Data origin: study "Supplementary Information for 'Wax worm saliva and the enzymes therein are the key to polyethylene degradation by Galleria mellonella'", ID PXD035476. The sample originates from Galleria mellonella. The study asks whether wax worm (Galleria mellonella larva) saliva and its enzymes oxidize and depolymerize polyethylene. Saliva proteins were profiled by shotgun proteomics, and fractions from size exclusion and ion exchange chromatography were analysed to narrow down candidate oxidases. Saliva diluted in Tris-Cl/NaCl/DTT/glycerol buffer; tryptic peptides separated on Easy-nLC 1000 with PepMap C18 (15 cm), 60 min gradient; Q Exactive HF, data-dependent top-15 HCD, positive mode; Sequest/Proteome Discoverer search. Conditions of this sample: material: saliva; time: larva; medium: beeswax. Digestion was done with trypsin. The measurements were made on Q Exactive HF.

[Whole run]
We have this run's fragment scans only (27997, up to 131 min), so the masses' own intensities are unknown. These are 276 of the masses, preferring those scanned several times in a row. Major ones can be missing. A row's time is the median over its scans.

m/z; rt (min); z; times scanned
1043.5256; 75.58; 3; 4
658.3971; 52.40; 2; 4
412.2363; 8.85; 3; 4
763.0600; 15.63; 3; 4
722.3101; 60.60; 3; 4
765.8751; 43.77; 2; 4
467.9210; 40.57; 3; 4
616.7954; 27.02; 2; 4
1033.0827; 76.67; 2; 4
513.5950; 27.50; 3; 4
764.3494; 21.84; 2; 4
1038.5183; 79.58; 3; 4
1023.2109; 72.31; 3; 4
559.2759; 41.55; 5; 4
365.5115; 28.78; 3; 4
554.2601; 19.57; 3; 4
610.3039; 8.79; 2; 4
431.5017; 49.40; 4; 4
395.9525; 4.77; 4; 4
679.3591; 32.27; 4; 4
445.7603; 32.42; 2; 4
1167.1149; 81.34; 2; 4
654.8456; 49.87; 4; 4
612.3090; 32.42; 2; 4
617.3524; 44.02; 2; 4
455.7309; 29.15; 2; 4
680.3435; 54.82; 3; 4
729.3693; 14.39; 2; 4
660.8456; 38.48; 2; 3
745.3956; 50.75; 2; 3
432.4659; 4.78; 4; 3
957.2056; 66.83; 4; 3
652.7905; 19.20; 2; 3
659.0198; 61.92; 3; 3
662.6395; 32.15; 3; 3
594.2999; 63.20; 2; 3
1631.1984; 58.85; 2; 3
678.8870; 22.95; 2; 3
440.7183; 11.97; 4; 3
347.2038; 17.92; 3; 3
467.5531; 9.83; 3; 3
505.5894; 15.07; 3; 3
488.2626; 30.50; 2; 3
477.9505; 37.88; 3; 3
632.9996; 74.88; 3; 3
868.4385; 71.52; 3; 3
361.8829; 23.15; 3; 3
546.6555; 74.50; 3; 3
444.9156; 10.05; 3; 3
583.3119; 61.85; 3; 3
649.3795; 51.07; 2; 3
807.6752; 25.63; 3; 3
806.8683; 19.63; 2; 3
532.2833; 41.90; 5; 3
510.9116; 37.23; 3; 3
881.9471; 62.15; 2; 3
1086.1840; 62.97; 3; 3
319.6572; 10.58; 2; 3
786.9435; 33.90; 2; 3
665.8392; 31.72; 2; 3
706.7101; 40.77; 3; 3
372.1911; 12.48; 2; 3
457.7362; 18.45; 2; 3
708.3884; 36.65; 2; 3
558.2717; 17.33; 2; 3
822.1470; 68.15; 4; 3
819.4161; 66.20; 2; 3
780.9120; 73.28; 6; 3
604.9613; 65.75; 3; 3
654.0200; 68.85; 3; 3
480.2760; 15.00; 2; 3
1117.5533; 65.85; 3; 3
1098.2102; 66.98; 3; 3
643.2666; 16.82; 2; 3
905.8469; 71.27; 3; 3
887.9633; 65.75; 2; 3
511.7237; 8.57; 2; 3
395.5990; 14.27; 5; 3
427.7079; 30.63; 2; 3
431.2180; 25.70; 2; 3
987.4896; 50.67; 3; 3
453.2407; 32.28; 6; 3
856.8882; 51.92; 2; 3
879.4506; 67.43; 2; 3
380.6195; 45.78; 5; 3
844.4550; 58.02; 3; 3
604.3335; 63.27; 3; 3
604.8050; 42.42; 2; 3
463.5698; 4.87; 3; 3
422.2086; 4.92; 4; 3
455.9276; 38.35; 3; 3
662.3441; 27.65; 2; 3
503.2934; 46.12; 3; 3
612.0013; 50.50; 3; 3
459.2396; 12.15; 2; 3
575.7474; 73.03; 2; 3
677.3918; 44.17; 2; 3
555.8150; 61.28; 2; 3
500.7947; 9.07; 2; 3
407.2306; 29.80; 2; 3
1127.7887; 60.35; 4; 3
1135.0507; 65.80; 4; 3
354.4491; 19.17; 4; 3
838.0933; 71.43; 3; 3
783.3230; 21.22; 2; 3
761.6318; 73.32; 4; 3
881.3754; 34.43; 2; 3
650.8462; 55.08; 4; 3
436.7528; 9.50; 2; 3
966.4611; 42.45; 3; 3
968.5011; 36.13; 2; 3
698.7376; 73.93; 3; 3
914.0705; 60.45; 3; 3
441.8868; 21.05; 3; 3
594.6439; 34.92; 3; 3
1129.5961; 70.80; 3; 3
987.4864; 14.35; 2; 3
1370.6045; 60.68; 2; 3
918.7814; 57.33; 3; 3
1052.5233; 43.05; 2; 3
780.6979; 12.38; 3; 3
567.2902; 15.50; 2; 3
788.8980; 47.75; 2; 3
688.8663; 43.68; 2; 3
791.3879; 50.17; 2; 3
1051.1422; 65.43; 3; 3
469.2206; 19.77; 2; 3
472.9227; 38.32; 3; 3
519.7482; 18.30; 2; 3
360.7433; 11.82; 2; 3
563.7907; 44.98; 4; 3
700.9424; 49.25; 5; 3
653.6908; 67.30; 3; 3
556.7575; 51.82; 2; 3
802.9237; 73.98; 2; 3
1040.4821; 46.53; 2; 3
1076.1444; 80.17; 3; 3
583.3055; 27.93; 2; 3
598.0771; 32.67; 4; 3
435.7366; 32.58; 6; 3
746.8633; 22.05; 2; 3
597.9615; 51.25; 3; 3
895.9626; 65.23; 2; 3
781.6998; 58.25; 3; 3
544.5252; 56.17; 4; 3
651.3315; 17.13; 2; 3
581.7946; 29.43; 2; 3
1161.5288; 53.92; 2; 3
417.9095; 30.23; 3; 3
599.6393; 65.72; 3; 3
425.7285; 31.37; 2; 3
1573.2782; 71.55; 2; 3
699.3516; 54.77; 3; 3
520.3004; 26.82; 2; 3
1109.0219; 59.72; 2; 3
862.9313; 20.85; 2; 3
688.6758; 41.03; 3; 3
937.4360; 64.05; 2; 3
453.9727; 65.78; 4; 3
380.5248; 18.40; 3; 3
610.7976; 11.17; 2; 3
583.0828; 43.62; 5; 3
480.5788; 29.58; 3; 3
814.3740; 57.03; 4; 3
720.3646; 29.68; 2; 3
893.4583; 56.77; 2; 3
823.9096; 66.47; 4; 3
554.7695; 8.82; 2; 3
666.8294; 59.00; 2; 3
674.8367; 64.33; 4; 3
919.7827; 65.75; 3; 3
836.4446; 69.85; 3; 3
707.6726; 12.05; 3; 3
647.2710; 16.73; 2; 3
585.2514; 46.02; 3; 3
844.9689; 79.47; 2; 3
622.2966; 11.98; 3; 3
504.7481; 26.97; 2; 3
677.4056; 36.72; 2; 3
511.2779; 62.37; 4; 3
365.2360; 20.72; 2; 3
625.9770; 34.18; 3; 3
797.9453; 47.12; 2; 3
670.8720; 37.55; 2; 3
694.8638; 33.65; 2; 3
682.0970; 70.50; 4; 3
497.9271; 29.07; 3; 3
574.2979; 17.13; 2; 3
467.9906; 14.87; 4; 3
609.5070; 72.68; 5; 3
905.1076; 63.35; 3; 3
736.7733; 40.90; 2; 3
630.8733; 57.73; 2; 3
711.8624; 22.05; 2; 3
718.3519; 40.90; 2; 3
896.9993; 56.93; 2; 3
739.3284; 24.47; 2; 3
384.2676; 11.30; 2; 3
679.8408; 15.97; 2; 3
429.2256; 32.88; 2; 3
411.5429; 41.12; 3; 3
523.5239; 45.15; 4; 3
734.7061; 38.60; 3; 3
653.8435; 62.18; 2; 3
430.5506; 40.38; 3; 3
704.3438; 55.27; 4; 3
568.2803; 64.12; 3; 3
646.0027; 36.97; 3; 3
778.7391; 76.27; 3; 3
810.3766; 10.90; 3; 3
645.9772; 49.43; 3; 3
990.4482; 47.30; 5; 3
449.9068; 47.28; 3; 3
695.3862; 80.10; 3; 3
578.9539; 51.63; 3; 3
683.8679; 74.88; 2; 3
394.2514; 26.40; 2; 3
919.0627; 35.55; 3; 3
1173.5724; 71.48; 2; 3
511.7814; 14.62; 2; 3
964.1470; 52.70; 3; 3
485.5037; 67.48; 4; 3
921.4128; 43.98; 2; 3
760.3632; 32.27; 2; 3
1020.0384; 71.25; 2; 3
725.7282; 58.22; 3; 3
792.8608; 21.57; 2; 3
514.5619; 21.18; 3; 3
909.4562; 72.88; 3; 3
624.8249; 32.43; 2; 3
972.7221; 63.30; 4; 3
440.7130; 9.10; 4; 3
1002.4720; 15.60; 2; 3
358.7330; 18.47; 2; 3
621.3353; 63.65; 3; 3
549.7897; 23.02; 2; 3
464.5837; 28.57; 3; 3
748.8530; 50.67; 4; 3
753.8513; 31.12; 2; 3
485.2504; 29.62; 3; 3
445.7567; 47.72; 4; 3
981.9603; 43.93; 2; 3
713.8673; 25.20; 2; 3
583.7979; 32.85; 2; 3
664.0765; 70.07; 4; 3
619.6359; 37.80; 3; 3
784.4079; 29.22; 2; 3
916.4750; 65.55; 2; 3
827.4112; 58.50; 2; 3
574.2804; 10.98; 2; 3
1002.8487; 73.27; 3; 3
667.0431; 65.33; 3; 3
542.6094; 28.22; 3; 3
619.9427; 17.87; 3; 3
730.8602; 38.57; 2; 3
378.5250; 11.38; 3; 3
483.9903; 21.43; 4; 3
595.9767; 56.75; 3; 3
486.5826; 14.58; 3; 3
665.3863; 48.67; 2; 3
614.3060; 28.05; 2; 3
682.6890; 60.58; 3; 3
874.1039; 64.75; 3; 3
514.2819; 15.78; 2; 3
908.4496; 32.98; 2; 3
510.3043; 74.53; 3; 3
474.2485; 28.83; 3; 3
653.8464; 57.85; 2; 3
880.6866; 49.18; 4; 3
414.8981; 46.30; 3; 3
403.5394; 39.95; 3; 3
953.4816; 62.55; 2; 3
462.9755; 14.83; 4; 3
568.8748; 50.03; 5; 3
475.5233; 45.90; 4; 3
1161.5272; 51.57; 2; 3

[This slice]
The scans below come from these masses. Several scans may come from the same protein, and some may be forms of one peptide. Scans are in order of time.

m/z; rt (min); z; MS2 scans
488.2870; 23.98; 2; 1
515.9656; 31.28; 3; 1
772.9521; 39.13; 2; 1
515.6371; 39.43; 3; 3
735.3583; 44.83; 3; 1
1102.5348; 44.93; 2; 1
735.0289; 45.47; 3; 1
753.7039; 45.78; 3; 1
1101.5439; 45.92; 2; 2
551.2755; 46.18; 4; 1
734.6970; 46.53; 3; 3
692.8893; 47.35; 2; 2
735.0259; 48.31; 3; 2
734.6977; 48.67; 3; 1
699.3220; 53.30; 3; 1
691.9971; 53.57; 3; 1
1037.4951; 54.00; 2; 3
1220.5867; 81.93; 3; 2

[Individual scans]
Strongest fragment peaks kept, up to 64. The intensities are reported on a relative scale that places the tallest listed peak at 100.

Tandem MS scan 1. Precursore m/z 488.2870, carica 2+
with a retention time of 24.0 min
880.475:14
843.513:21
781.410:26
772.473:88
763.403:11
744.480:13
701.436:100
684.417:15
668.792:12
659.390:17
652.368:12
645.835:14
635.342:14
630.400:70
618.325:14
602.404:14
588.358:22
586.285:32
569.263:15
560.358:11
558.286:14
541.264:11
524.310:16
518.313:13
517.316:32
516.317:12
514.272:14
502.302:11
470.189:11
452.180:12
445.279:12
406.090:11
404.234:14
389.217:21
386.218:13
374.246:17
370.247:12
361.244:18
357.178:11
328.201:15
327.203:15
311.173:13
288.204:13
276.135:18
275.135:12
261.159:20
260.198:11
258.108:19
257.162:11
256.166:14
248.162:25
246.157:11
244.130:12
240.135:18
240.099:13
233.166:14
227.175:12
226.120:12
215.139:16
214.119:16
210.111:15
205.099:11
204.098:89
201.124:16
Fragment matches:
y2+ +AN	204.098
y3+ +A	275.135
b2+ +KQ	257.162
b3+ +F	404.234
b4+ +L	517.316
b5+ +L	630.400
b6+ +A	701.436
b7+ +A	772.473
b8+ +A	843.513
y3-NH3+	258.108
b2-NH3+	240.135
b3-H2O+	386.218
b6-NH3+	684.417
a5+	602.404
a7+	744.480
int. AAA	214.119
int. LL	227.175
int. FL-CO	233.166
int. LAA	256.166
int. FL	261.159
int. QF	276.135
int. LAAA	327.203
int. FLL	374.246
int. QFL	389.217
int. FLLA	445.279
int. QFLL	502.302
Candidates, best first: {"KQFLLAAAN": 0.99}
Source protein: Apolipophorin isoform X1 (LOC113521068, A0A6J1X726)

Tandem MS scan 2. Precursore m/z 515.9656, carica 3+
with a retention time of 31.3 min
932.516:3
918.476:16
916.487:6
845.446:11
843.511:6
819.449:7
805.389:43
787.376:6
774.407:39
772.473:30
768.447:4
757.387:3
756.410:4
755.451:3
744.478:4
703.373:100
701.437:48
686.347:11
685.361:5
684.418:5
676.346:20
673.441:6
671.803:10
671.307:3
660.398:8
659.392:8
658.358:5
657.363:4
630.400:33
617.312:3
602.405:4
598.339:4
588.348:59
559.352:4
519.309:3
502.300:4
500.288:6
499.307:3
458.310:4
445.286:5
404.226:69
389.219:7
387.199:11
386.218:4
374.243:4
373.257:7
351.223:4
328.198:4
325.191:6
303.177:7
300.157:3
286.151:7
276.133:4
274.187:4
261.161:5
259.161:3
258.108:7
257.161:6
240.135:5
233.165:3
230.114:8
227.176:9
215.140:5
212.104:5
Relative to scan 1, the neutral mass is about 570.32 Da heavier. Recurring here: scan 1's b2+, b3+, b5+, b6+, b7+ and b8+. Moved by the same mass: that scan's y2+ to 774.407 (y7+ here), y3+ to 845.446 (y8+ here).
Fragment matches:
y2+ +QR	303.177
y5+ +AIT	588.348
y6+ +N(deam)	703.373
y7+ +A	774.407
y8+ +A	845.446
y9+ +A	916.487
b2+ +KQ	257.161
b3+ +F	404.226
b4++ +L	259.161
b5+ +L	630.400
b6+ +A	701.437
b6++	351.223
b7+ +A	772.473
b8+ +A	843.511
y2-NH3+	286.151
y6-H2O+	685.361
y6-NH3+	686.347
y7-H2O+	756.410
y7-NH3+	757.387
b2-NH3+	240.135
b3-H2O+	386.218
b3-NH3+	387.199
b4-H2O+	499.307
b4-NH3+	500.288
b7-NH3+	755.451
a5+	602.405
a6+	673.441
a7+	744.478
int. TQ-H2O	212.104
int. IT	215.140
int. LL	227.176
int. TQ	230.114
int. FL-CO	233.165
int. AAN(deam)	258.108
int. FL	261.161
int. QF	276.133
int. N(deam)AI	300.157
int. FLL	374.243
int. QFL	389.219
int. QFLL	502.300
Candidates, best first: {"KQFLLAAAN(deam)AITQR": 0.99}
Source protein: Apolipophorin isoform X1 (LOC113521068, A0A6J1X726)

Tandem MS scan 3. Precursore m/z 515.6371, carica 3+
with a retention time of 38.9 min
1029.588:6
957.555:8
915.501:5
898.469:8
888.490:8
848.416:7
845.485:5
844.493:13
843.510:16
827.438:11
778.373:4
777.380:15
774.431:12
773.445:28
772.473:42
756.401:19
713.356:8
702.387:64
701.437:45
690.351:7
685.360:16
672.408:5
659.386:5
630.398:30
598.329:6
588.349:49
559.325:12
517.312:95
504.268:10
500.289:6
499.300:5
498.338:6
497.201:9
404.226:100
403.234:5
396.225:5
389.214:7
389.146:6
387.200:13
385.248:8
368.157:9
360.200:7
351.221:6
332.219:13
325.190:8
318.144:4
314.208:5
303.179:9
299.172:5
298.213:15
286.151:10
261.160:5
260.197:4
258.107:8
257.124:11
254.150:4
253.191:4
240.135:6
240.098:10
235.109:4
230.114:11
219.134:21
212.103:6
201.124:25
Relative to scan 2, this peptide measures about 0.99 Da lighter. Recurring here: scan 2's b3+, b5+, b6+, b6++, b7+, b8+, y2+ and y5+. Shifted by that mass: scan 2's y6+ to 702.387, y9+ to 915.501.
Fragment matches:
y2+ +QR	303.179
y5+ +AIT	588.349
y6+ +N	702.387
y9+ +AAA	915.501
b3+ +KQF	404.226
b4+ +L	517.312
b5+ +L	630.398
b6+ +A	701.437
b6++	351.221
b7+ +A	772.473
b8+ +A	843.510
b9+ +N	957.555
y2-NH3+	286.151
y6-NH3+	685.360
y7-NH3+	756.401
y8-NH3+	827.438
y9-NH3+	898.469
b2-NH3+	240.135
b3-NH3+	387.200
b4-H2O+	499.300
b4-NH3+	500.289
int. TQ-H2O	212.103
int. TQ	230.114
int. AAN	257.124
int. FL	261.160
int. LLA	298.213
int. NAI	299.172
Candidates, best first: {"KQFLLAAANAITQR": 0.99}
Source protein: Apolipophorin isoform X1 (LOC113521068, A0A6J1X726)

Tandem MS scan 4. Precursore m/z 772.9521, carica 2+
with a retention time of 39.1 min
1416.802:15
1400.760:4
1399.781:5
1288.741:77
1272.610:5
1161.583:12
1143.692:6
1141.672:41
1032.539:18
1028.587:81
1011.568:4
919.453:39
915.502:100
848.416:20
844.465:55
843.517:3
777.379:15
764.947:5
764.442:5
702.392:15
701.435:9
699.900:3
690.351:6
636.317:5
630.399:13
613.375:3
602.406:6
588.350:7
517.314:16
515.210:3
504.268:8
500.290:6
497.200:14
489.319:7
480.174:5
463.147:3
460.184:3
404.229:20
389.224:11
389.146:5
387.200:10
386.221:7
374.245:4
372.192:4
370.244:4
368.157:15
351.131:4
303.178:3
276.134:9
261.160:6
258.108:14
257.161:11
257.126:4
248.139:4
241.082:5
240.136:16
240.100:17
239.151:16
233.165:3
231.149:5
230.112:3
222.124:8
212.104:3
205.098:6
The same neutral mass as scan 3, in a different charge state and at about the same time. Recurring here: that scan's b4+, b5+, b6+, b8+, y2+, y5+, y6+ and y9+.
Fragment matches:
y2+ +QR	303.178
y5+ +AIT	588.350
y6+ +N	702.392
y8+ +AA	844.465
y9+ +A	915.502
y12+ +FLL	1288.741
y13+ +Q	1416.802
b2+ +KQ	257.161
b3+ +F	404.229
b4+ +L	517.314
b5+ +L	630.399
b6+ +A	701.435
b8+ +AA	843.517
b10+ +NA	1028.587
b11+ +I	1141.672
y13-NH3+	1399.781
y13-H2O++	699.900
b2-H2O+	239.151
b2-NH3+	240.136
b3-H2O+	386.221
b3-NH3+	387.200
b4-NH3+	500.290
b5-NH3+	613.375
b10-NH3+	1011.568
a4+	489.319
a5+	602.406
precursor-NH3++	764.442
int. TQ-H2O	212.104
int. TQ	230.112
int. FL-CO	233.165
int. QF-CO	248.139
int. AAN	257.126
int. FL	261.160
int. QF	276.134
int. FLL	374.245
precursor-NH3++ isotope	764.947
Candidates, best first: {"KQFLLAAANAITQR": 0.99}
Source protein: Apolipophorin isoform X1 (LOC113521068, A0A6J1X726)
Likely interfering peptide: EQQEIAASWDLEK/2 at m/z 773.88, with b2+ 258.108, y4+ 504.268, b4+ 515.210, y5+ 690.351, y6+ 777.379, y7+ 848.416, y8+ 919.453, y9+ 1032.539, y10+ 1161.583

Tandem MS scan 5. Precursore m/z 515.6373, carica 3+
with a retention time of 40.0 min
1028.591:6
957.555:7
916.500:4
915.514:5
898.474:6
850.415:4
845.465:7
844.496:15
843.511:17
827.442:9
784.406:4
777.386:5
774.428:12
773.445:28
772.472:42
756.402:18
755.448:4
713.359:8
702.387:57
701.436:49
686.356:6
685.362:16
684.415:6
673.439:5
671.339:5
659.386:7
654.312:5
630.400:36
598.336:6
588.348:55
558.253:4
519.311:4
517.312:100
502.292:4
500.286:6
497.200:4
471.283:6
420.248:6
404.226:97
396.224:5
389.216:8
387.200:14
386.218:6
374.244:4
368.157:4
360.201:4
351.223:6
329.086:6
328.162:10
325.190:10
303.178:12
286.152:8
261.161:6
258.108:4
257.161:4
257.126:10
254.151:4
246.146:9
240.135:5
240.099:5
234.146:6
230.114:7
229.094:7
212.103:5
Same neutral mass as scan 4, in a different charge state. The peaks in common include scan 4's b4+, b5+, b6+, b8+, b10+, y2+, y5+ and y6+.
Fragment matches:
y2+ +QR	303.178
y5+ +AIT	588.348
y6+ +N	702.387
b2+ +KQ	257.161
b3+ +F	404.226
b4+ +L	517.312
b5+ +L	630.400
b6+ +A	701.436
b6++	351.223
b7+ +A	772.472
b8+ +A	843.511
b9+ +N	957.555
b10+ +A	1028.591
y2-NH3+	286.152
y6-NH3+	685.362
y7-NH3+	756.402
y8-NH3+	827.442
y9-NH3+	898.474
b2-NH3+	240.135
b3-H2O+	386.218
b3-NH3+	387.200
b4-NH3+	500.286
b6-NH3+	684.415
b7-NH3+	755.448
a6+	673.439
int. TQ-H2O	212.103
int. TQ	230.114
int. AAN	257.126
int. FL	261.161
int. AAAN	328.162
int. FLL	374.244
int. QFL	389.216
Candidates, best first: {"KQFLLAAANAITQR": 0.99}
Source protein: Apolipophorin isoform X1 (LOC113521068, A0A6J1X726)

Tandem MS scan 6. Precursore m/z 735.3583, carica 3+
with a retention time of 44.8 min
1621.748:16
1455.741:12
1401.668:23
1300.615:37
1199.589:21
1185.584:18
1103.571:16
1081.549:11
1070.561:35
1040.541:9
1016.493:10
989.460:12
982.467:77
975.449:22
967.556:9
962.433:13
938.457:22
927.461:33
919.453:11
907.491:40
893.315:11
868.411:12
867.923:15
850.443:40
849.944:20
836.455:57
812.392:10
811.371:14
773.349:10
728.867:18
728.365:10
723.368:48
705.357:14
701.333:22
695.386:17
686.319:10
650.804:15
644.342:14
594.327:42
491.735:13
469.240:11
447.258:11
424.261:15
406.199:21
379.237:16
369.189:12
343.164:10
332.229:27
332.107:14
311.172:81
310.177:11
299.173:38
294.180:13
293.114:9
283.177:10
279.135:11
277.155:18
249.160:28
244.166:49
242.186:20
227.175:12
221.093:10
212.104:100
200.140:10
Fragment matches:
y3+ +GKK	332.229
y4+ +D	447.258
y5+ +F	594.327
y6+ +E	723.368
y7+ +L	836.455
y8+ +A	907.491
y9+ +Y	1070.561
y10+ +D	1185.584
y11+ +N(deam)	1300.615
y11++	650.804
y12+ +T	1401.668
y12++	701.333
y14+ +GY	1621.748
y14++	811.371
y15++ +I	867.923
b5+	469.240
y6-H2O+	705.357
int. PNV	311.172
int. PNVI	424.261
int. PNVIGY	644.342
Candidates, best first: {"SAPNVIGYTN(deam)DYALEFDGKK picked at isotope +1": 0.90}
Source protein: Apolipophorin isoform X1 (LOC113521068, A0A6J1X726)

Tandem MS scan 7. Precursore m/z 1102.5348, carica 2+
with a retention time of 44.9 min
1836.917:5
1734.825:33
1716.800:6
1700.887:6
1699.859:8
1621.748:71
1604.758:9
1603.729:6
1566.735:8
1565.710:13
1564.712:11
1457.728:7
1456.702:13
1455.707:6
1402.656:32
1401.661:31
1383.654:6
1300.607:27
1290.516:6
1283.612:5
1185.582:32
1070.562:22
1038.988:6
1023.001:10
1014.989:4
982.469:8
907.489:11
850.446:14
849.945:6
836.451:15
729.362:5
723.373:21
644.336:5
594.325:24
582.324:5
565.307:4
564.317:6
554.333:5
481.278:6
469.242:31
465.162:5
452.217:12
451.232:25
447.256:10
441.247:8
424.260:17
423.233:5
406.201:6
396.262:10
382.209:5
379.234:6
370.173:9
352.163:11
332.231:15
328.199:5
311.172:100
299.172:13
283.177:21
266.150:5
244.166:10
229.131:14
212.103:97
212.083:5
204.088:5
Fragment matches:
y3+ +GKK	332.231
y4+ +D	447.256
y5+ +F	594.325
y6+ +E	723.373
y7+ +L	836.451
y8+ +A	907.489
y9+ +Y	1070.562
y10+ +D	1185.582
y11+ +N(deam)	1300.607
y12+ +T	1401.661
y13+ +Y	1564.712
y14+ +G	1621.748
y15+ +I	1734.825
y18++ +PNV	1023.001
b4+	370.173
b5+ +V	469.242
b6+ +I	582.324
y12-H2O+	1383.654
y14-H2O+	1603.729
y15-H2O+	1716.800
b4-H2O+	352.163
b5-H2O+	451.232
b5-NH3+	452.217
b6-H2O+	564.317
b6-NH3+	565.307
a5+	441.247
a6+	554.333
int. PN	212.103
int. PNV	311.172
int. APNV	382.209
int. N(deam)DYA	465.162
int. PNVIG	481.278
y12+ isotope	1402.656
y13+ isotope	1565.710
Candidates, best first: {"SAPNVIGYTN(deam)DYALEFDGKK picked at isotope +1": 0.90}
Source protein: Apolipophorin isoform X1 (LOC113521068, A0A6J1X726)

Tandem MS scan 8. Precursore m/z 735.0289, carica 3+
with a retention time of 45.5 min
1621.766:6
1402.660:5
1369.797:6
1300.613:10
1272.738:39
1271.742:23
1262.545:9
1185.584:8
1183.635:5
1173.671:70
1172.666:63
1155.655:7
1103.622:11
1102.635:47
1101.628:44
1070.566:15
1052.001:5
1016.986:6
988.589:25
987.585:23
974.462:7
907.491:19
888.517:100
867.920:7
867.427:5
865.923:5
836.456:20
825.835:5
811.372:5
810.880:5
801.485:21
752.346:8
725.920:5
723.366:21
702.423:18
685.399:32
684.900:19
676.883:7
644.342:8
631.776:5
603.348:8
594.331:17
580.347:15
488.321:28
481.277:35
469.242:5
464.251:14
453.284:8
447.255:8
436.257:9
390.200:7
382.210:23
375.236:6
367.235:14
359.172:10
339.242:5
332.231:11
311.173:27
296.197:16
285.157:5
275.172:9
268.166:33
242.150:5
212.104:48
Fragment matches:
y3+ +GKK	332.231
y4+ +D	447.255
y5+ +F	594.331
y6+ +E	723.366
y7+ +L	836.456
y8+ +A	907.491
y9+ +Y	1070.566
y10+ +D	1185.584
y11+ +N(deam)	1300.613
y14+ +GYT	1621.766
y14++	811.372
y15++ +I	867.920
y17++ +NV	974.462
b5+	469.242
Candidates, best first: {"SAPNVIGYTN(deam)DYALEFDGKK": 0.85, "none of these": 0.15}
Source protein: Apolipophorin isoform X1 (LOC113521068, A0A6J1X726)

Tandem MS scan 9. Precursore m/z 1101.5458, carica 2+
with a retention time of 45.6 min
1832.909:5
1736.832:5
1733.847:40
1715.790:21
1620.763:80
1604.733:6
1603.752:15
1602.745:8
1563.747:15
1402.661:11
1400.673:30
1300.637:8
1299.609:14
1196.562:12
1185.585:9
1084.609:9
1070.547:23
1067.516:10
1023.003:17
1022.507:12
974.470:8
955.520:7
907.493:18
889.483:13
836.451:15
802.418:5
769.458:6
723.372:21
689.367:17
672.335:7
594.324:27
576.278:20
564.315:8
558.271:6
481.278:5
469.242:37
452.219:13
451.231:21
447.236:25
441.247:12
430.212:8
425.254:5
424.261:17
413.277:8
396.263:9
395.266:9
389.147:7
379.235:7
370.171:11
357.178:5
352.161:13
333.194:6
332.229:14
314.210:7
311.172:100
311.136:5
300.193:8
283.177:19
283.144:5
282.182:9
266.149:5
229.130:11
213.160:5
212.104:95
Relative to scan 8, this peptide measures about 0.99 Da lighter. Shared peaks include that scan's b5+, y3+, y5+, y6+, y7+, y8+, y9+ and y10+. Moved by the same mass: that scan's y11+ to 1299.609, y14+ to 1620.763.
Fragment matches:
y3+ +GKK	332.229
y5+ +FD	594.324
y6+ +E	723.372
y7+ +L	836.451
y8+ +A	907.493
y9+ +Y	1070.547
y10+ +D	1185.585
y11+ +N	1299.609
y12+ +T	1400.673
y13+ +Y	1563.747
y14+ +G	1620.763
y15+ +I	1733.847
y16+ +V	1832.909
y18++ +PN	1022.507
b4+	370.171
b5+ +V	469.242
b8+ +IGY	802.418
y8-H2O+	889.483
y14-H2O+	1602.745
y14-NH3+	1603.752
b4-H2O+	352.161
b5-H2O+	451.231
b5-NH3+	452.219
b6-H2O+	564.315
a5+	441.247
int. PN	212.104
int. VI	213.160
int. PNV	311.172
int. PNVIG	481.278
y18++ isotope	1023.003
Candidates, best first: {"SAPNVIGYTNDYALEFDGKK": 0.99}
Source protein: Apolipophorin isoform X1 (LOC113521068, A0A6J1X726)

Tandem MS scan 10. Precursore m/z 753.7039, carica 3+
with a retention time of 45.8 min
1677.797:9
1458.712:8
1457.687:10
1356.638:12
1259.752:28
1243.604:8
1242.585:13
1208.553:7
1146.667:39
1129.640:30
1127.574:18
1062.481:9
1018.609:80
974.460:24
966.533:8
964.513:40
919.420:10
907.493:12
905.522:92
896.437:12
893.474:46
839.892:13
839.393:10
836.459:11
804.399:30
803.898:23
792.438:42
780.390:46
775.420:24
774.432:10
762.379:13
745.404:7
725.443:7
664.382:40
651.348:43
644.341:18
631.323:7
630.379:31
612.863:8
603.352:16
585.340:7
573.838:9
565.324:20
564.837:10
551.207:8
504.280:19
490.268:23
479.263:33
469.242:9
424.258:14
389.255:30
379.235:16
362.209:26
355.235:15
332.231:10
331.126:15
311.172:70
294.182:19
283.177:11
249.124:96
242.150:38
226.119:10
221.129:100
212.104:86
Against scan 9, the neutral mass is about 57.01 Da heavier. Recurring here: that scan's b5+. Shifted by that mass: scan 9's y5+ to 651.348, y6+ to 780.390, y7+ to 893.474, y8+ to 964.513, y9+ to 1127.574.
Fragment matches:
y2+ +K(cam)K	332.231
y3+ +G	389.255
y4+ +D	504.280
y5+ +F	651.348
y6+ +E	780.390
y7+ +L	893.474
y8+ +A	964.513
y9+ +Y	1127.574
y11+ +ND	1356.638
y12+ +T	1457.687
y14+ +GY	1677.797
y14++	839.393
b5+	469.242
y6-H2O+	762.379
int. PNV	311.172
int. TND	331.126
int. PNVI	424.258
int. PNVIGY	644.341
y14++ isotope	839.892
Candidates, best first: {"SAPNVIGYTNDYALEFDGK(cam)K": 0.60, "SAPNVIGYTNDYALEFDGKK(cam)": 0.05, "SAPNVIGYTNDYALEFD(cam)GKK": 0.05, "none of these": 0.30}
Source protein: Apolipophorin isoform X1 (LOC113521068, A0A6J1X726), if the peptide is right

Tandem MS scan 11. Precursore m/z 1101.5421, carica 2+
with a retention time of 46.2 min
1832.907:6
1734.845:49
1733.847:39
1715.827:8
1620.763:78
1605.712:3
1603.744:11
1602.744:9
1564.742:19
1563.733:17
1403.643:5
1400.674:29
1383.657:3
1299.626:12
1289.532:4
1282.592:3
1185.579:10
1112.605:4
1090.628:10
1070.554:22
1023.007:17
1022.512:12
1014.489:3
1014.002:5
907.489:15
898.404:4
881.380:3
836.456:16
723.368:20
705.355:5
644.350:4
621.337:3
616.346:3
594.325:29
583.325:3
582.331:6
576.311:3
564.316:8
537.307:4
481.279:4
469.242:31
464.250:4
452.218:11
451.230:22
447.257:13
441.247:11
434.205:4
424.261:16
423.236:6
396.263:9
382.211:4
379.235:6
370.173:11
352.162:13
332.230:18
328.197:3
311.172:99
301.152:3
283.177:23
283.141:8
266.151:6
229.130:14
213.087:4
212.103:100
Same precursor as scan 9. The peaks in common include scan 9's y10+, y11+, y12+, y13+, y14+, y15+, y16+ and y18++.
Fragment matches:
y3+ +GKK	332.230
y4+ +D	447.257
y5+ +F	594.325
y6+ +E	723.368
y7+ +L	836.456
y8+ +A	907.489
y9+ +Y	1070.554
y10+ +D	1185.579
y11+ +N	1299.626
y12+ +T	1400.674
y13+ +Y	1563.733
y14+ +G	1620.763
y15+ +I	1733.847
y16+ +V	1832.907
y18++ +PN	1022.512
b4+	370.173
b5+ +V	469.242
b6+ +I	582.331
y5-H2O+	576.311
y6-H2O+	705.355
y11-NH3+	1282.592
y12-NH3+	1383.657
y14-H2O+	1602.744
y14-NH3+	1603.744
y15-H2O+	1715.827
y18-NH3++	1014.002
b4-H2O+	352.162
b5-H2O+	451.230
b5-NH3+	452.218
b6-H2O+	564.316
b7-H2O+	621.337
a5+	441.247
int. PN	212.103
int. APN	283.141
int. DGK	301.152
int. PNV	311.172
int. APNV	382.211
int. PNVIG	481.279
y18++ isotope	1023.007
y13+ isotope	1564.742
y15+ isotope	1734.845
Candidates, best first: {"SAPNVIGYTNDYALEFDGKK": 0.99}
Source protein: Apolipophorin isoform X1 (LOC113521068, A0A6J1X726)

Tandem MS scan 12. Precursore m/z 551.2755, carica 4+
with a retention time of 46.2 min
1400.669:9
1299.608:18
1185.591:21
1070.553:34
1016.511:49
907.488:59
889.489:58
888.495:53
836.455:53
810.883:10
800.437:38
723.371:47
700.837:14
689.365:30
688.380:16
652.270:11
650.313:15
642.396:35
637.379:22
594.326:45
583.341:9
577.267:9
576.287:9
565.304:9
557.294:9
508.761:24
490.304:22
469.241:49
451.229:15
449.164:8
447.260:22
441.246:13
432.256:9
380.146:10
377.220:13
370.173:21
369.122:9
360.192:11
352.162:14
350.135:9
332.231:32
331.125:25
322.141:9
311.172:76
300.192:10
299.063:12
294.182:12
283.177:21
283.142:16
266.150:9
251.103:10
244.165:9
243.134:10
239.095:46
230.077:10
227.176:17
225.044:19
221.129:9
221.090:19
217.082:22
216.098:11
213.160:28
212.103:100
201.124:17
Same neutral mass as scan 11, in a different charge state and at about the same time. Recurring here: that scan's y5+, y6+, y7+, y8+, y9+, y10+, y11+ and y12+.
Fragment matches:
y3+ +GKK	332.231
y4+ +D	447.260
y5+ +F	594.326
y6+ +E	723.371
y7+ +L	836.455
y8+ +A	907.488
y9+ +Y	1070.553
y10+ +D	1185.591
y11+ +N	1299.608
y11++	650.313
y12+ +T	1400.669
y12++	700.837
y14++ +GY	810.883
b4+	370.173
b5+ +V	469.241
y8-H2O+	889.489
b4-H2O+	352.162
b5-H2O+	451.229
b6-NH3+	565.304
a5+	441.246
int. APN	283.142
int. PNV	311.172
int. GYT	322.141
int. TND	331.125
int. DYA	350.135
int. EFDG	449.164
Candidates, best first: {"SAPNVIGYTNDYALEFDGKK": 0.99}
Source protein: Apolipophorin isoform X1 (LOC113521068, A0A6J1X726)

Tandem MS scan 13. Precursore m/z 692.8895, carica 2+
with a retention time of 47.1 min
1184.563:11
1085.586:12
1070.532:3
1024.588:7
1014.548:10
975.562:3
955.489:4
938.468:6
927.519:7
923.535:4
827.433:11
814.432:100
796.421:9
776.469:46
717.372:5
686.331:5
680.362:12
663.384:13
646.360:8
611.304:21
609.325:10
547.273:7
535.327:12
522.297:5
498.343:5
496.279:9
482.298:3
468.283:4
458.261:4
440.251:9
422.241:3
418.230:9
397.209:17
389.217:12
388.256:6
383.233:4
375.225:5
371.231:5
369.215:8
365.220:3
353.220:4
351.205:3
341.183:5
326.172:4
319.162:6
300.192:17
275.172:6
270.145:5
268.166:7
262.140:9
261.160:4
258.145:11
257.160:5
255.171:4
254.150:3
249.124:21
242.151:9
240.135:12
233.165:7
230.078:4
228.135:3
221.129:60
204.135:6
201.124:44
Fragment matches:
y2+ +GK	204.135
y3+ +D	319.162
y4+ +V	418.230
y5+ +E	547.273
y7+ +GL	717.372
y8+ +P	814.432
y9+ +I	927.519
y10+ +S	1014.548
y11+ +A	1085.586
b2+ +SL	201.124
b3+ +V	300.192
b4+ +A	371.231
b5+ +S	458.261
y8-H2O+	796.421
b4-H2O+	353.220
b5-H2O+	440.251
int. VAS-H2O	240.135
int. VAS	258.145
int. IPG	268.166
int. ASIP	369.215
int. PGLE	397.209
int. PGLEV	496.279
int. PGLEVD	611.304
Candidates, best first: {"SLVASIPGLEVDGK": 0.99}
Source protein: Apolipophorin isoform X1 (LOC113521068, A0A6J1X726)

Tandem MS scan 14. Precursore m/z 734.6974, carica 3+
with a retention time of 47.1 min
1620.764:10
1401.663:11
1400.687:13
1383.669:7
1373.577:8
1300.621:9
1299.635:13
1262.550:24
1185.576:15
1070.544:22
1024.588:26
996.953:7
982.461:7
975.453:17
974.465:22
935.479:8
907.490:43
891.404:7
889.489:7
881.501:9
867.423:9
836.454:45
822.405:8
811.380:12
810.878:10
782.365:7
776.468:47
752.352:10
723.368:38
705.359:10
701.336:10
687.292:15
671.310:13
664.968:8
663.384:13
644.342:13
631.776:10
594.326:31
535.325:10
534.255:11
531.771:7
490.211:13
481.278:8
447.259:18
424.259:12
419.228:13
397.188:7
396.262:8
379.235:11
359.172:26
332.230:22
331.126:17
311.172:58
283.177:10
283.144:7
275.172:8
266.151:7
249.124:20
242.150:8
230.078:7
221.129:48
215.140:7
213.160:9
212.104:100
Same neutral mass as scan 11, at another charge. Recurring here: scan 11's y6+, y7+, y8+, y9+, y10+, y11+, y12+ and y14+.
Fragment matches:
y3+ +GKK	332.230
y4+ +D	447.259
y5+ +F	594.326
y6+ +E	723.368
y7+ +L	836.454
y8+ +A	907.490
y9+ +Y	1070.544
y10+ +D	1185.576
y11+ +N	1299.635
y12+ +T	1400.687
y13++ +Y	782.365
y14+ +G	1620.764
y14++	810.878
y15++ +I	867.423
y6-H2O+	705.359
y8-H2O+	889.489
y12-NH3+	1383.669
int. PNV	311.172
int. TND	331.126
int. PNVI	424.259
int. PNVIG	481.278
int. PNVIGY	644.342
y14++ isotope	811.380
Candidates, best first: {"SAPNVIGYTNDYALEFDGKK": 0.99}
Source protein: Apolipophorin isoform X1 (LOC113521068, A0A6J1X726)

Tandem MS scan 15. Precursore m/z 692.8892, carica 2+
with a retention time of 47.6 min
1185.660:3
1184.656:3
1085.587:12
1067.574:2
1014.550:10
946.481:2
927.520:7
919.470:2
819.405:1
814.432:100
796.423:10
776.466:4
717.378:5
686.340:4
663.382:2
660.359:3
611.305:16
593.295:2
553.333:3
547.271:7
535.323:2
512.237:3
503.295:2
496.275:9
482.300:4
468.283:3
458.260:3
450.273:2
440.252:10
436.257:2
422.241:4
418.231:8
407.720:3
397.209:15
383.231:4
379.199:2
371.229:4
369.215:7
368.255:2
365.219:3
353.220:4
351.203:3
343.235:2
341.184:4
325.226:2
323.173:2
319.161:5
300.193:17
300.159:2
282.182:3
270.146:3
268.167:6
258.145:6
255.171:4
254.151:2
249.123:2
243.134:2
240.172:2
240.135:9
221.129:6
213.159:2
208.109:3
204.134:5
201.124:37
The same precursor as scan 13. Shared peaks include scan 13's y3+, y4+, y5+, y7+, y8+, y9+, y10+ and y11+.
Fragment matches:
y2+ +GK	204.134
y3+ +D	319.161
y4+ +V	418.231
y5+ +E	547.271
y6+ +L	660.359
y7+ +G	717.378
y8+ +P	814.432
y8++	407.720
y9+ +I	927.520
y10+ +S	1014.550
y11+ +A	1085.587
y12+ +V	1184.656
b2+ +SL	201.124
b3+ +V	300.193
b4+ +A	371.229
b5+ +S	458.260
y8-H2O+	796.423
y11-H2O+	1067.574
b3-H2O+	282.182
b4-H2O+	353.220
b5-H2O+	440.252
b6-H2O+	553.333
a4+	343.235
int. LV	213.159
int. VAS-H2O	240.135
int. LE	243.134
int. VAS	258.145
int. IPG	268.167
int. ASIP	369.215
int. PGLE	397.209
int. PGLEV	496.275
int. PGLEVD	611.305
y12+ isotope	1185.660
Candidates, best first: {"SLVASIPGLEVDGK": 0.99}
Source protein: Apolipophorin isoform X1 (LOC113521068, A0A6J1X726)

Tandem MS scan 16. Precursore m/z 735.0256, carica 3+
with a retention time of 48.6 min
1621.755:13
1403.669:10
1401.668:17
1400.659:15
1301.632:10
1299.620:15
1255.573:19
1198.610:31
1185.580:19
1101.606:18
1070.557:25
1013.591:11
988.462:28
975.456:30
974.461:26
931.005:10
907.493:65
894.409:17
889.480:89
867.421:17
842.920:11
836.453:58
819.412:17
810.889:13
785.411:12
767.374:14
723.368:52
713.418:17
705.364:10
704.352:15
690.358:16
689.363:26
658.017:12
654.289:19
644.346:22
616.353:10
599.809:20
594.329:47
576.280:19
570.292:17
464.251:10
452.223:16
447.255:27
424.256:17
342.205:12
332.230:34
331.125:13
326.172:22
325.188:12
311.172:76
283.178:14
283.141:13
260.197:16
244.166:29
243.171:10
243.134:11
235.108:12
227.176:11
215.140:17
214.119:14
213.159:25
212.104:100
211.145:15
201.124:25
The same precursor as scan 8, but 3 min later. A modification may sit on another residue here, which would move the fragments between the two sites. Recurring here: that scan's y4+, y5+, y6+, y7+, y8+, y9+, y10+ and y17++.
Fragment matches:
y3+ +GKK	332.230
y4+ +D	447.255
y5+ +F	594.329
y6+ +E	723.368
y7+ +L	836.453
y8+ +A	907.493
y9+ +Y	1070.557
y10+ +D	1185.580
y11+ +N	1299.620
y12+ +T	1400.659
y14++ +GY	810.889
y15++ +I	867.421
y17++ +N(deam)V	974.461
y6-H2O+	705.364
y7-NH3+	819.412
y8-H2O+	889.480
b5-H2O+	452.223
int. TND	331.125
y12+ isotope	1401.668
Candidates, best first: {"SAPN(deam)VIGYTNDYALEFDGKK": 0.95}
Source protein: Apolipophorin isoform X1 (LOC113521068, A0A6J1X726)

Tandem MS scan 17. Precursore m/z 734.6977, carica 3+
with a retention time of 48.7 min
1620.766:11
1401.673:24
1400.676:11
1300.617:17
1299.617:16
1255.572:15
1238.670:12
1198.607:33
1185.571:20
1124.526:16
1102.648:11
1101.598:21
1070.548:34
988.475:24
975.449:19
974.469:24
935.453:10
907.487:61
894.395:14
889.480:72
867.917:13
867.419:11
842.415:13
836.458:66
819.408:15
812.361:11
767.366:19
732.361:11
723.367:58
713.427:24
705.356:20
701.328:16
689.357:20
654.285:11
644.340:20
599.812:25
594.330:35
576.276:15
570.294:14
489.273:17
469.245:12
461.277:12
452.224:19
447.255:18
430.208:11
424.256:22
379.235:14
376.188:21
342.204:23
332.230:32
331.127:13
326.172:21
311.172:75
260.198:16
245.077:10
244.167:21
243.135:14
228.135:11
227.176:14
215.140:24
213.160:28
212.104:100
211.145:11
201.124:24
The same precursor as scan 14, but 2 min later. Shared peaks include that scan's y7+, y8+, y9+, y10+, y11+, y12+, y14+ and y15++.
Fragment matches:
y3+ +GKK	332.230
y4+ +D	447.255
y5+ +F	594.330
y6+ +E	723.367
y7+ +L	836.458
y8+ +A	907.487
y9+ +Y	1070.548
y10+ +D	1185.571
y11+ +N	1299.617
y12+ +T	1400.676
y14+ +GY	1620.766
y15++ +I	867.419
b5+	469.245
y6-H2O+	705.356
y8-H2O+	889.480
a3+	228.135
int. PNV	311.172
int. TND	331.127
int. PNVI	424.256
int. PNVIGY	644.340
y15++ isotope	867.917
y11+ isotope	1300.617
Candidates, best first: {"SAPNVIGYTNDYALEFDGKK": 0.99}
Source protein: Apolipophorin isoform X1 (LOC113521068, A0A6J1X726)

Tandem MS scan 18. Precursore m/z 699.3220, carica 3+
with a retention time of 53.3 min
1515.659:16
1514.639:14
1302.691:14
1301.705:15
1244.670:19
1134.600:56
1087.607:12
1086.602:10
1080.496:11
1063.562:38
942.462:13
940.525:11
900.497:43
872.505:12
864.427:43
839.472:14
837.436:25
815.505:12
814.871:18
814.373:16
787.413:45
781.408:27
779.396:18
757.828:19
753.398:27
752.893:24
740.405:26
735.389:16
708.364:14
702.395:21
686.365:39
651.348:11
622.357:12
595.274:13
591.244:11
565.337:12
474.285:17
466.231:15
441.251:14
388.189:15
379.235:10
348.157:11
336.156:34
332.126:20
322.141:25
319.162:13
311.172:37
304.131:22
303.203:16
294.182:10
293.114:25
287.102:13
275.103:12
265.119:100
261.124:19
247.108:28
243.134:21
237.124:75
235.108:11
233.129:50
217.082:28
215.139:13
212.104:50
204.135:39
Fragment matches:
y2+ +GK	204.135
y3+ +D	319.162
y4+ +F	466.231
y5+ +E	595.274
y6+ +L	708.364
y7+ +A	779.396
y8+ +Y	942.462
y13+	1514.639
y13++	757.828
y14++ +I	814.373
y14++ isotope	814.871
Candidates, best first: {"SAPNVIGYTNDYALEFDGK, carrying a sodium ion in place of a proton (+21.982 Da) at an undetermined site": 0.40, "none of these": 0.60}
Source protein: Apolipophorin isoform X1 (LOC113521068, A0A6J1X726), if the peptide is right

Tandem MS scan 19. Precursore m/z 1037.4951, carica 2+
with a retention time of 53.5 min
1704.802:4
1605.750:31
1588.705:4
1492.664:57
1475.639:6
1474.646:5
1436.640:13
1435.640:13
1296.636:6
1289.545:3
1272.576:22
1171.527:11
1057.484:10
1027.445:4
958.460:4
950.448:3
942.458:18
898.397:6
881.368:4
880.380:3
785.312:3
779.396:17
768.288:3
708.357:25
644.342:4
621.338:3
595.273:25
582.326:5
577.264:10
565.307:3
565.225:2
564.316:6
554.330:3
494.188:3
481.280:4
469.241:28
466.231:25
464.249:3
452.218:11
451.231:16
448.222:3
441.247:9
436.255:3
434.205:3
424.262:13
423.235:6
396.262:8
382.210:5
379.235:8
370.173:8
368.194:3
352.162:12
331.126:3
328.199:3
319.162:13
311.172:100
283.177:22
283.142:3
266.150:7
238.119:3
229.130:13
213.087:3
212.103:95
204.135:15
Compared with scan 11, this peptide measures about 128.09 Da lighter. Shared peaks include that scan's b4+, b5+ and b6+. Shifted by that mass: that scan's y3+ to 204.135 (y2+ here), y4+ to 319.162 (y3+ here), y5+ to 466.231 (y4+ here), y6+ to 595.273 (y5+ here), y7+ to 708.357 (y6+ here).
Fragment matches:
y2+ +GK	204.135
y3+ +D	319.162
y4+ +F	466.231
y5+ +E	595.273
y6+ +L	708.357
y7+ +A	779.396
y8+ +Y	942.458
y9+ +D	1057.484
y10+ +N	1171.527
y11+ +T	1272.576
y12+ +Y	1435.640
y13+ +G	1492.664
y14+ +I	1605.750
y15+ +V	1704.802
y17++ +PN	958.460
b4+	370.173
b5+ +V	469.241
b6+ +I	582.326
y4-H2O+	448.222
y5-H2O+	577.264
y13-H2O+	1474.646
y13-NH3+	1475.639
b3-H2O+	238.119
b4-H2O+	352.162
b5-H2O+	451.231
b5-NH3+	452.218
b6-H2O+	564.316
b7-H2O+	621.338
a5+	441.247
a6+	554.330
int. PN	212.103
int. APN	283.142
int. PNV	311.172
int. TND	331.126
int. APNV	382.210
int. PNVIG	481.280
int. YTND	494.188
int. PNVIGY	644.342
y12+ isotope	1436.640
Candidates, best first: {"SAPNVIGYTNDYALEFDGK": 0.99}
Source protein: Apolipophorin isoform X1 (LOC113521068, A0A6J1X726)

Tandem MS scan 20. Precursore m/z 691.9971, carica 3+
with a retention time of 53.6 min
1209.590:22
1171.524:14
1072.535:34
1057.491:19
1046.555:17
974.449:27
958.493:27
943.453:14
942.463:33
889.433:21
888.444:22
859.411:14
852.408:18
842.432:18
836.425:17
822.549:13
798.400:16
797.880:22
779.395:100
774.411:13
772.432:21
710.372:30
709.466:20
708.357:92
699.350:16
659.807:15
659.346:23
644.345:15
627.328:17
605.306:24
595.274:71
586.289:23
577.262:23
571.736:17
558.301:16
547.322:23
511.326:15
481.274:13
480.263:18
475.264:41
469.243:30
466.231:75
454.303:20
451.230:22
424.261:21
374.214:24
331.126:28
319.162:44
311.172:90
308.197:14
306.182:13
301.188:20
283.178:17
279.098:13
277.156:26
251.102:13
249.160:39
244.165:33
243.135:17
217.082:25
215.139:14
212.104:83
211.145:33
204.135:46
The same neutral mass as scan 19, at another charge and at about the same time. Shared peaks include scan 19's y3+, y4+, y5+, y6+, y7+, y8+, y9+ and y10+.
Fragment matches:
y2+ +GK	204.135
y3+ +D	319.162
y4+ +F	466.231
y5+ +E	595.274
y6+ +L	708.357
y7+ +A	779.395
y8+ +Y	942.463
y9+ +D	1057.491
y10+ +N	1171.524
b5+	469.243
y5-H2O+	577.262
b5-H2O+	451.230
int. PNV	311.172
int. TND	331.126
int. PNVIGY	644.345
Candidates, best first: {"SAPNVIGYTNDYALEFDGK": 0.99}
Source protein: Apolipophorin isoform X1 (LOC113521068, A0A6J1X726)

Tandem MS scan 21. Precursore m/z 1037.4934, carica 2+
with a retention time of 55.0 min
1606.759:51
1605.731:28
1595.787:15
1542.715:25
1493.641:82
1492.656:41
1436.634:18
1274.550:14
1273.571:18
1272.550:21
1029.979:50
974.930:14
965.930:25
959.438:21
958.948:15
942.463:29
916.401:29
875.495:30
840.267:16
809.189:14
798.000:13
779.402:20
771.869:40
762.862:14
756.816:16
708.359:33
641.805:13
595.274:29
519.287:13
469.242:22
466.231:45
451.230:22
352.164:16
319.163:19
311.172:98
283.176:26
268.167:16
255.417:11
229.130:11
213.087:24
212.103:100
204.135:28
The same neutral mass as scan 20, at another charge. Recurring here: scan 20's b5+, y2+, y3+, y4+, y5+, y6+, y7+ and y8+.
Fragment matches:
y2+ +GK	204.135
y3+ +D	319.163
y4+ +F	466.231
y5+ +E	595.274
y6+ +L	708.359
y7+ +A	779.402
y8+ +Y	942.463
y13+	1492.656
y14+ +I	1605.731
b5+	469.242
b4-H2O+	352.164
b5-H2O+	451.230
int. PNV	311.172
Candidates, best first: {"SAPNVIGYTNDYALEFDGK": 0.99}
Source protein: Apolipophorin isoform X1 (LOC113521068, A0A6J1X726)

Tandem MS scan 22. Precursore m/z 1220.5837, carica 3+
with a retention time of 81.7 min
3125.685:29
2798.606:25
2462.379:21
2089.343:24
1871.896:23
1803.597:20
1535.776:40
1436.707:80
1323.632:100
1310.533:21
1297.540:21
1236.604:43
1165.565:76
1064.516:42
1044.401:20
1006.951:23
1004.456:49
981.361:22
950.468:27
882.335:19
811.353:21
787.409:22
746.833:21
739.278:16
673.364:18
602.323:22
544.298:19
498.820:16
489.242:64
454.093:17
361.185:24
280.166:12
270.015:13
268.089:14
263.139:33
Fragment matches:
y3+ +GER	361.185
y5+ +GA	489.242
y6+ +L	602.323
y7+ +A	673.364
y8+ +N	787.409
y9+ +Y	950.468
y10+ +N	1064.516
y11+ +T	1165.565
y12+ +A	1236.604
y13+ +S	1323.632
y14+ +L	1436.707
y15+ +V	1535.776
b5+	544.298
Candidates, best first: {"VTLTEDNYC(cam)AELTEVTDGLVLSATNYNALGAGER": 0.90}
Source protein: Apolipophorin isoform X1 (LOC113521068, A0A6J1X726)

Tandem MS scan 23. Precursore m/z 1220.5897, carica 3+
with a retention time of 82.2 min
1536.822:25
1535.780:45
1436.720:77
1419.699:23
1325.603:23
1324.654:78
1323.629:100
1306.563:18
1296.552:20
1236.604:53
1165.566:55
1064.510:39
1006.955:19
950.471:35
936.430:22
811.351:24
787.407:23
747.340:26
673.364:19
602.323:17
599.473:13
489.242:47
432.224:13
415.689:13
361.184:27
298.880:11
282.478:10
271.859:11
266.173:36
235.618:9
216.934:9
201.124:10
Same precursor as scan 22. Shared peaks include that scan's y8+, y9+, y10+, y11+, y12+, y13+, y14+ and y15+.
Fragment matches:
y3+ +GER	361.184
y4+ +A	432.224
y5+ +G	489.242
y6+ +L	602.323
y7+ +A	673.364
y8+ +N	787.407
y9+ +Y	950.471
y10+ +N	1064.510
y11+ +T	1165.566
y12+ +A	1236.604
y13+ +S	1323.629
y14+ +L	1436.720
y15+ +V	1535.780
b2+ +VT	201.124
b8+	936.430
b11+ +C(cam)AE	1296.552
y14-NH3+	1419.699
Candidates, best first: {"VTLTEDNYC(cam)AELTEVTDGLVLSATNYNALGAGER": 0.90}
Source protein: Apolipophorin isoform X1 (LOC113521068, A0A6J1X726)

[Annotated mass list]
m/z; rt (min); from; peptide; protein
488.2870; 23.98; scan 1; KQFLLAAAN; Apolipophorin isoform X1 (A0A6J1X726)
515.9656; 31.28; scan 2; KQFLLAAAN(deam)AITQR; Apolipophorin isoform X1 (A0A6J1X726)
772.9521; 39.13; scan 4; KQFLLAAANAITQR; Apolipophorin isoform X1 (A0A6J1X726)
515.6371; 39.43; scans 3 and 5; KQFLLAAANAITQR; Apolipophorin isoform X1 (A0A6J1X726)
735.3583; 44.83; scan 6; SAPNVIGYTN(deam)DYALEFDGKK picked at isotope +1; Apolipophorin isoform X1 (A0A6J1X726)
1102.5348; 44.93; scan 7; SAPNVIGYTN(deam)DYALEFDGKK picked at isotope +1; Apolipophorin isoform X1 (A0A6J1X726)
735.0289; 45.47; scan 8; SAPNVIGYTN(deam)DYALEFDGKK; Apolipophorin isoform X1 (A0A6J1X726)
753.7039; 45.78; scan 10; SAPNVIGYTNDYALEFDGK(cam)K (uncertain); Apolipophorin isoform X1 (A0A6J1X726), if the peptide is right
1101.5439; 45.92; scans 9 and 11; SAPNVIGYTNDYALEFDGKK; Apolipophorin isoform X1 (A0A6J1X726)
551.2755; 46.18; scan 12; SAPNVIGYTNDYALEFDGKK; Apolipophorin isoform X1 (A0A6J1X726)
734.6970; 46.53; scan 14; SAPNVIGYTNDYALEFDGKK; Apolipophorin isoform X1 (A0A6J1X726)
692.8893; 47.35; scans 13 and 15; SLVASIPGLEVDGK; Apolipophorin isoform X1 (A0A6J1X726)
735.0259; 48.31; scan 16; SAPN(deam)VIGYTNDYALEFDGKK; Apolipophorin isoform X1 (A0A6J1X726)
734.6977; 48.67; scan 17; SAPNVIGYTNDYALEFDGKK; Apolipophorin isoform X1 (A0A6J1X726)
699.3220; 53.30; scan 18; SAPNVIGYTNDYALEFDGK plus a sodium ion in place of a proton (+21.982 Da), site not determined (only a guess); Apolipophorin isoform X1 (A0A6J1X726), if the peptide is right
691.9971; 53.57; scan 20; SAPNVIGYTNDYALEFDGK; Apolipophorin isoform X1 (A0A6J1X726)
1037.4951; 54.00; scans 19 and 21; SAPNVIGYTNDYALEFDGK; Apolipophorin isoform X1 (A0A6J1X726)
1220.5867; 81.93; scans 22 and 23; VTLTEDNYC(cam)AELTEVTDGLVLSATNYNALGAGER; Apolipophorin isoform X1 (A0A6J1X726)

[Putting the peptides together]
- Scans 1, 2, 3, 4, 5, 6, 7, 8, 9, 11, 12, 13, 14, 15, 16, 17, 19, 20, 21, 22 and 23: 6 peptides of Apolipophorin isoform X1 (LOC113521068, A0A6J1X726). These scans cover residues 3178-3211 and 3221-3268 of its 3305 residues. Scans 10 and 18 may belong here too.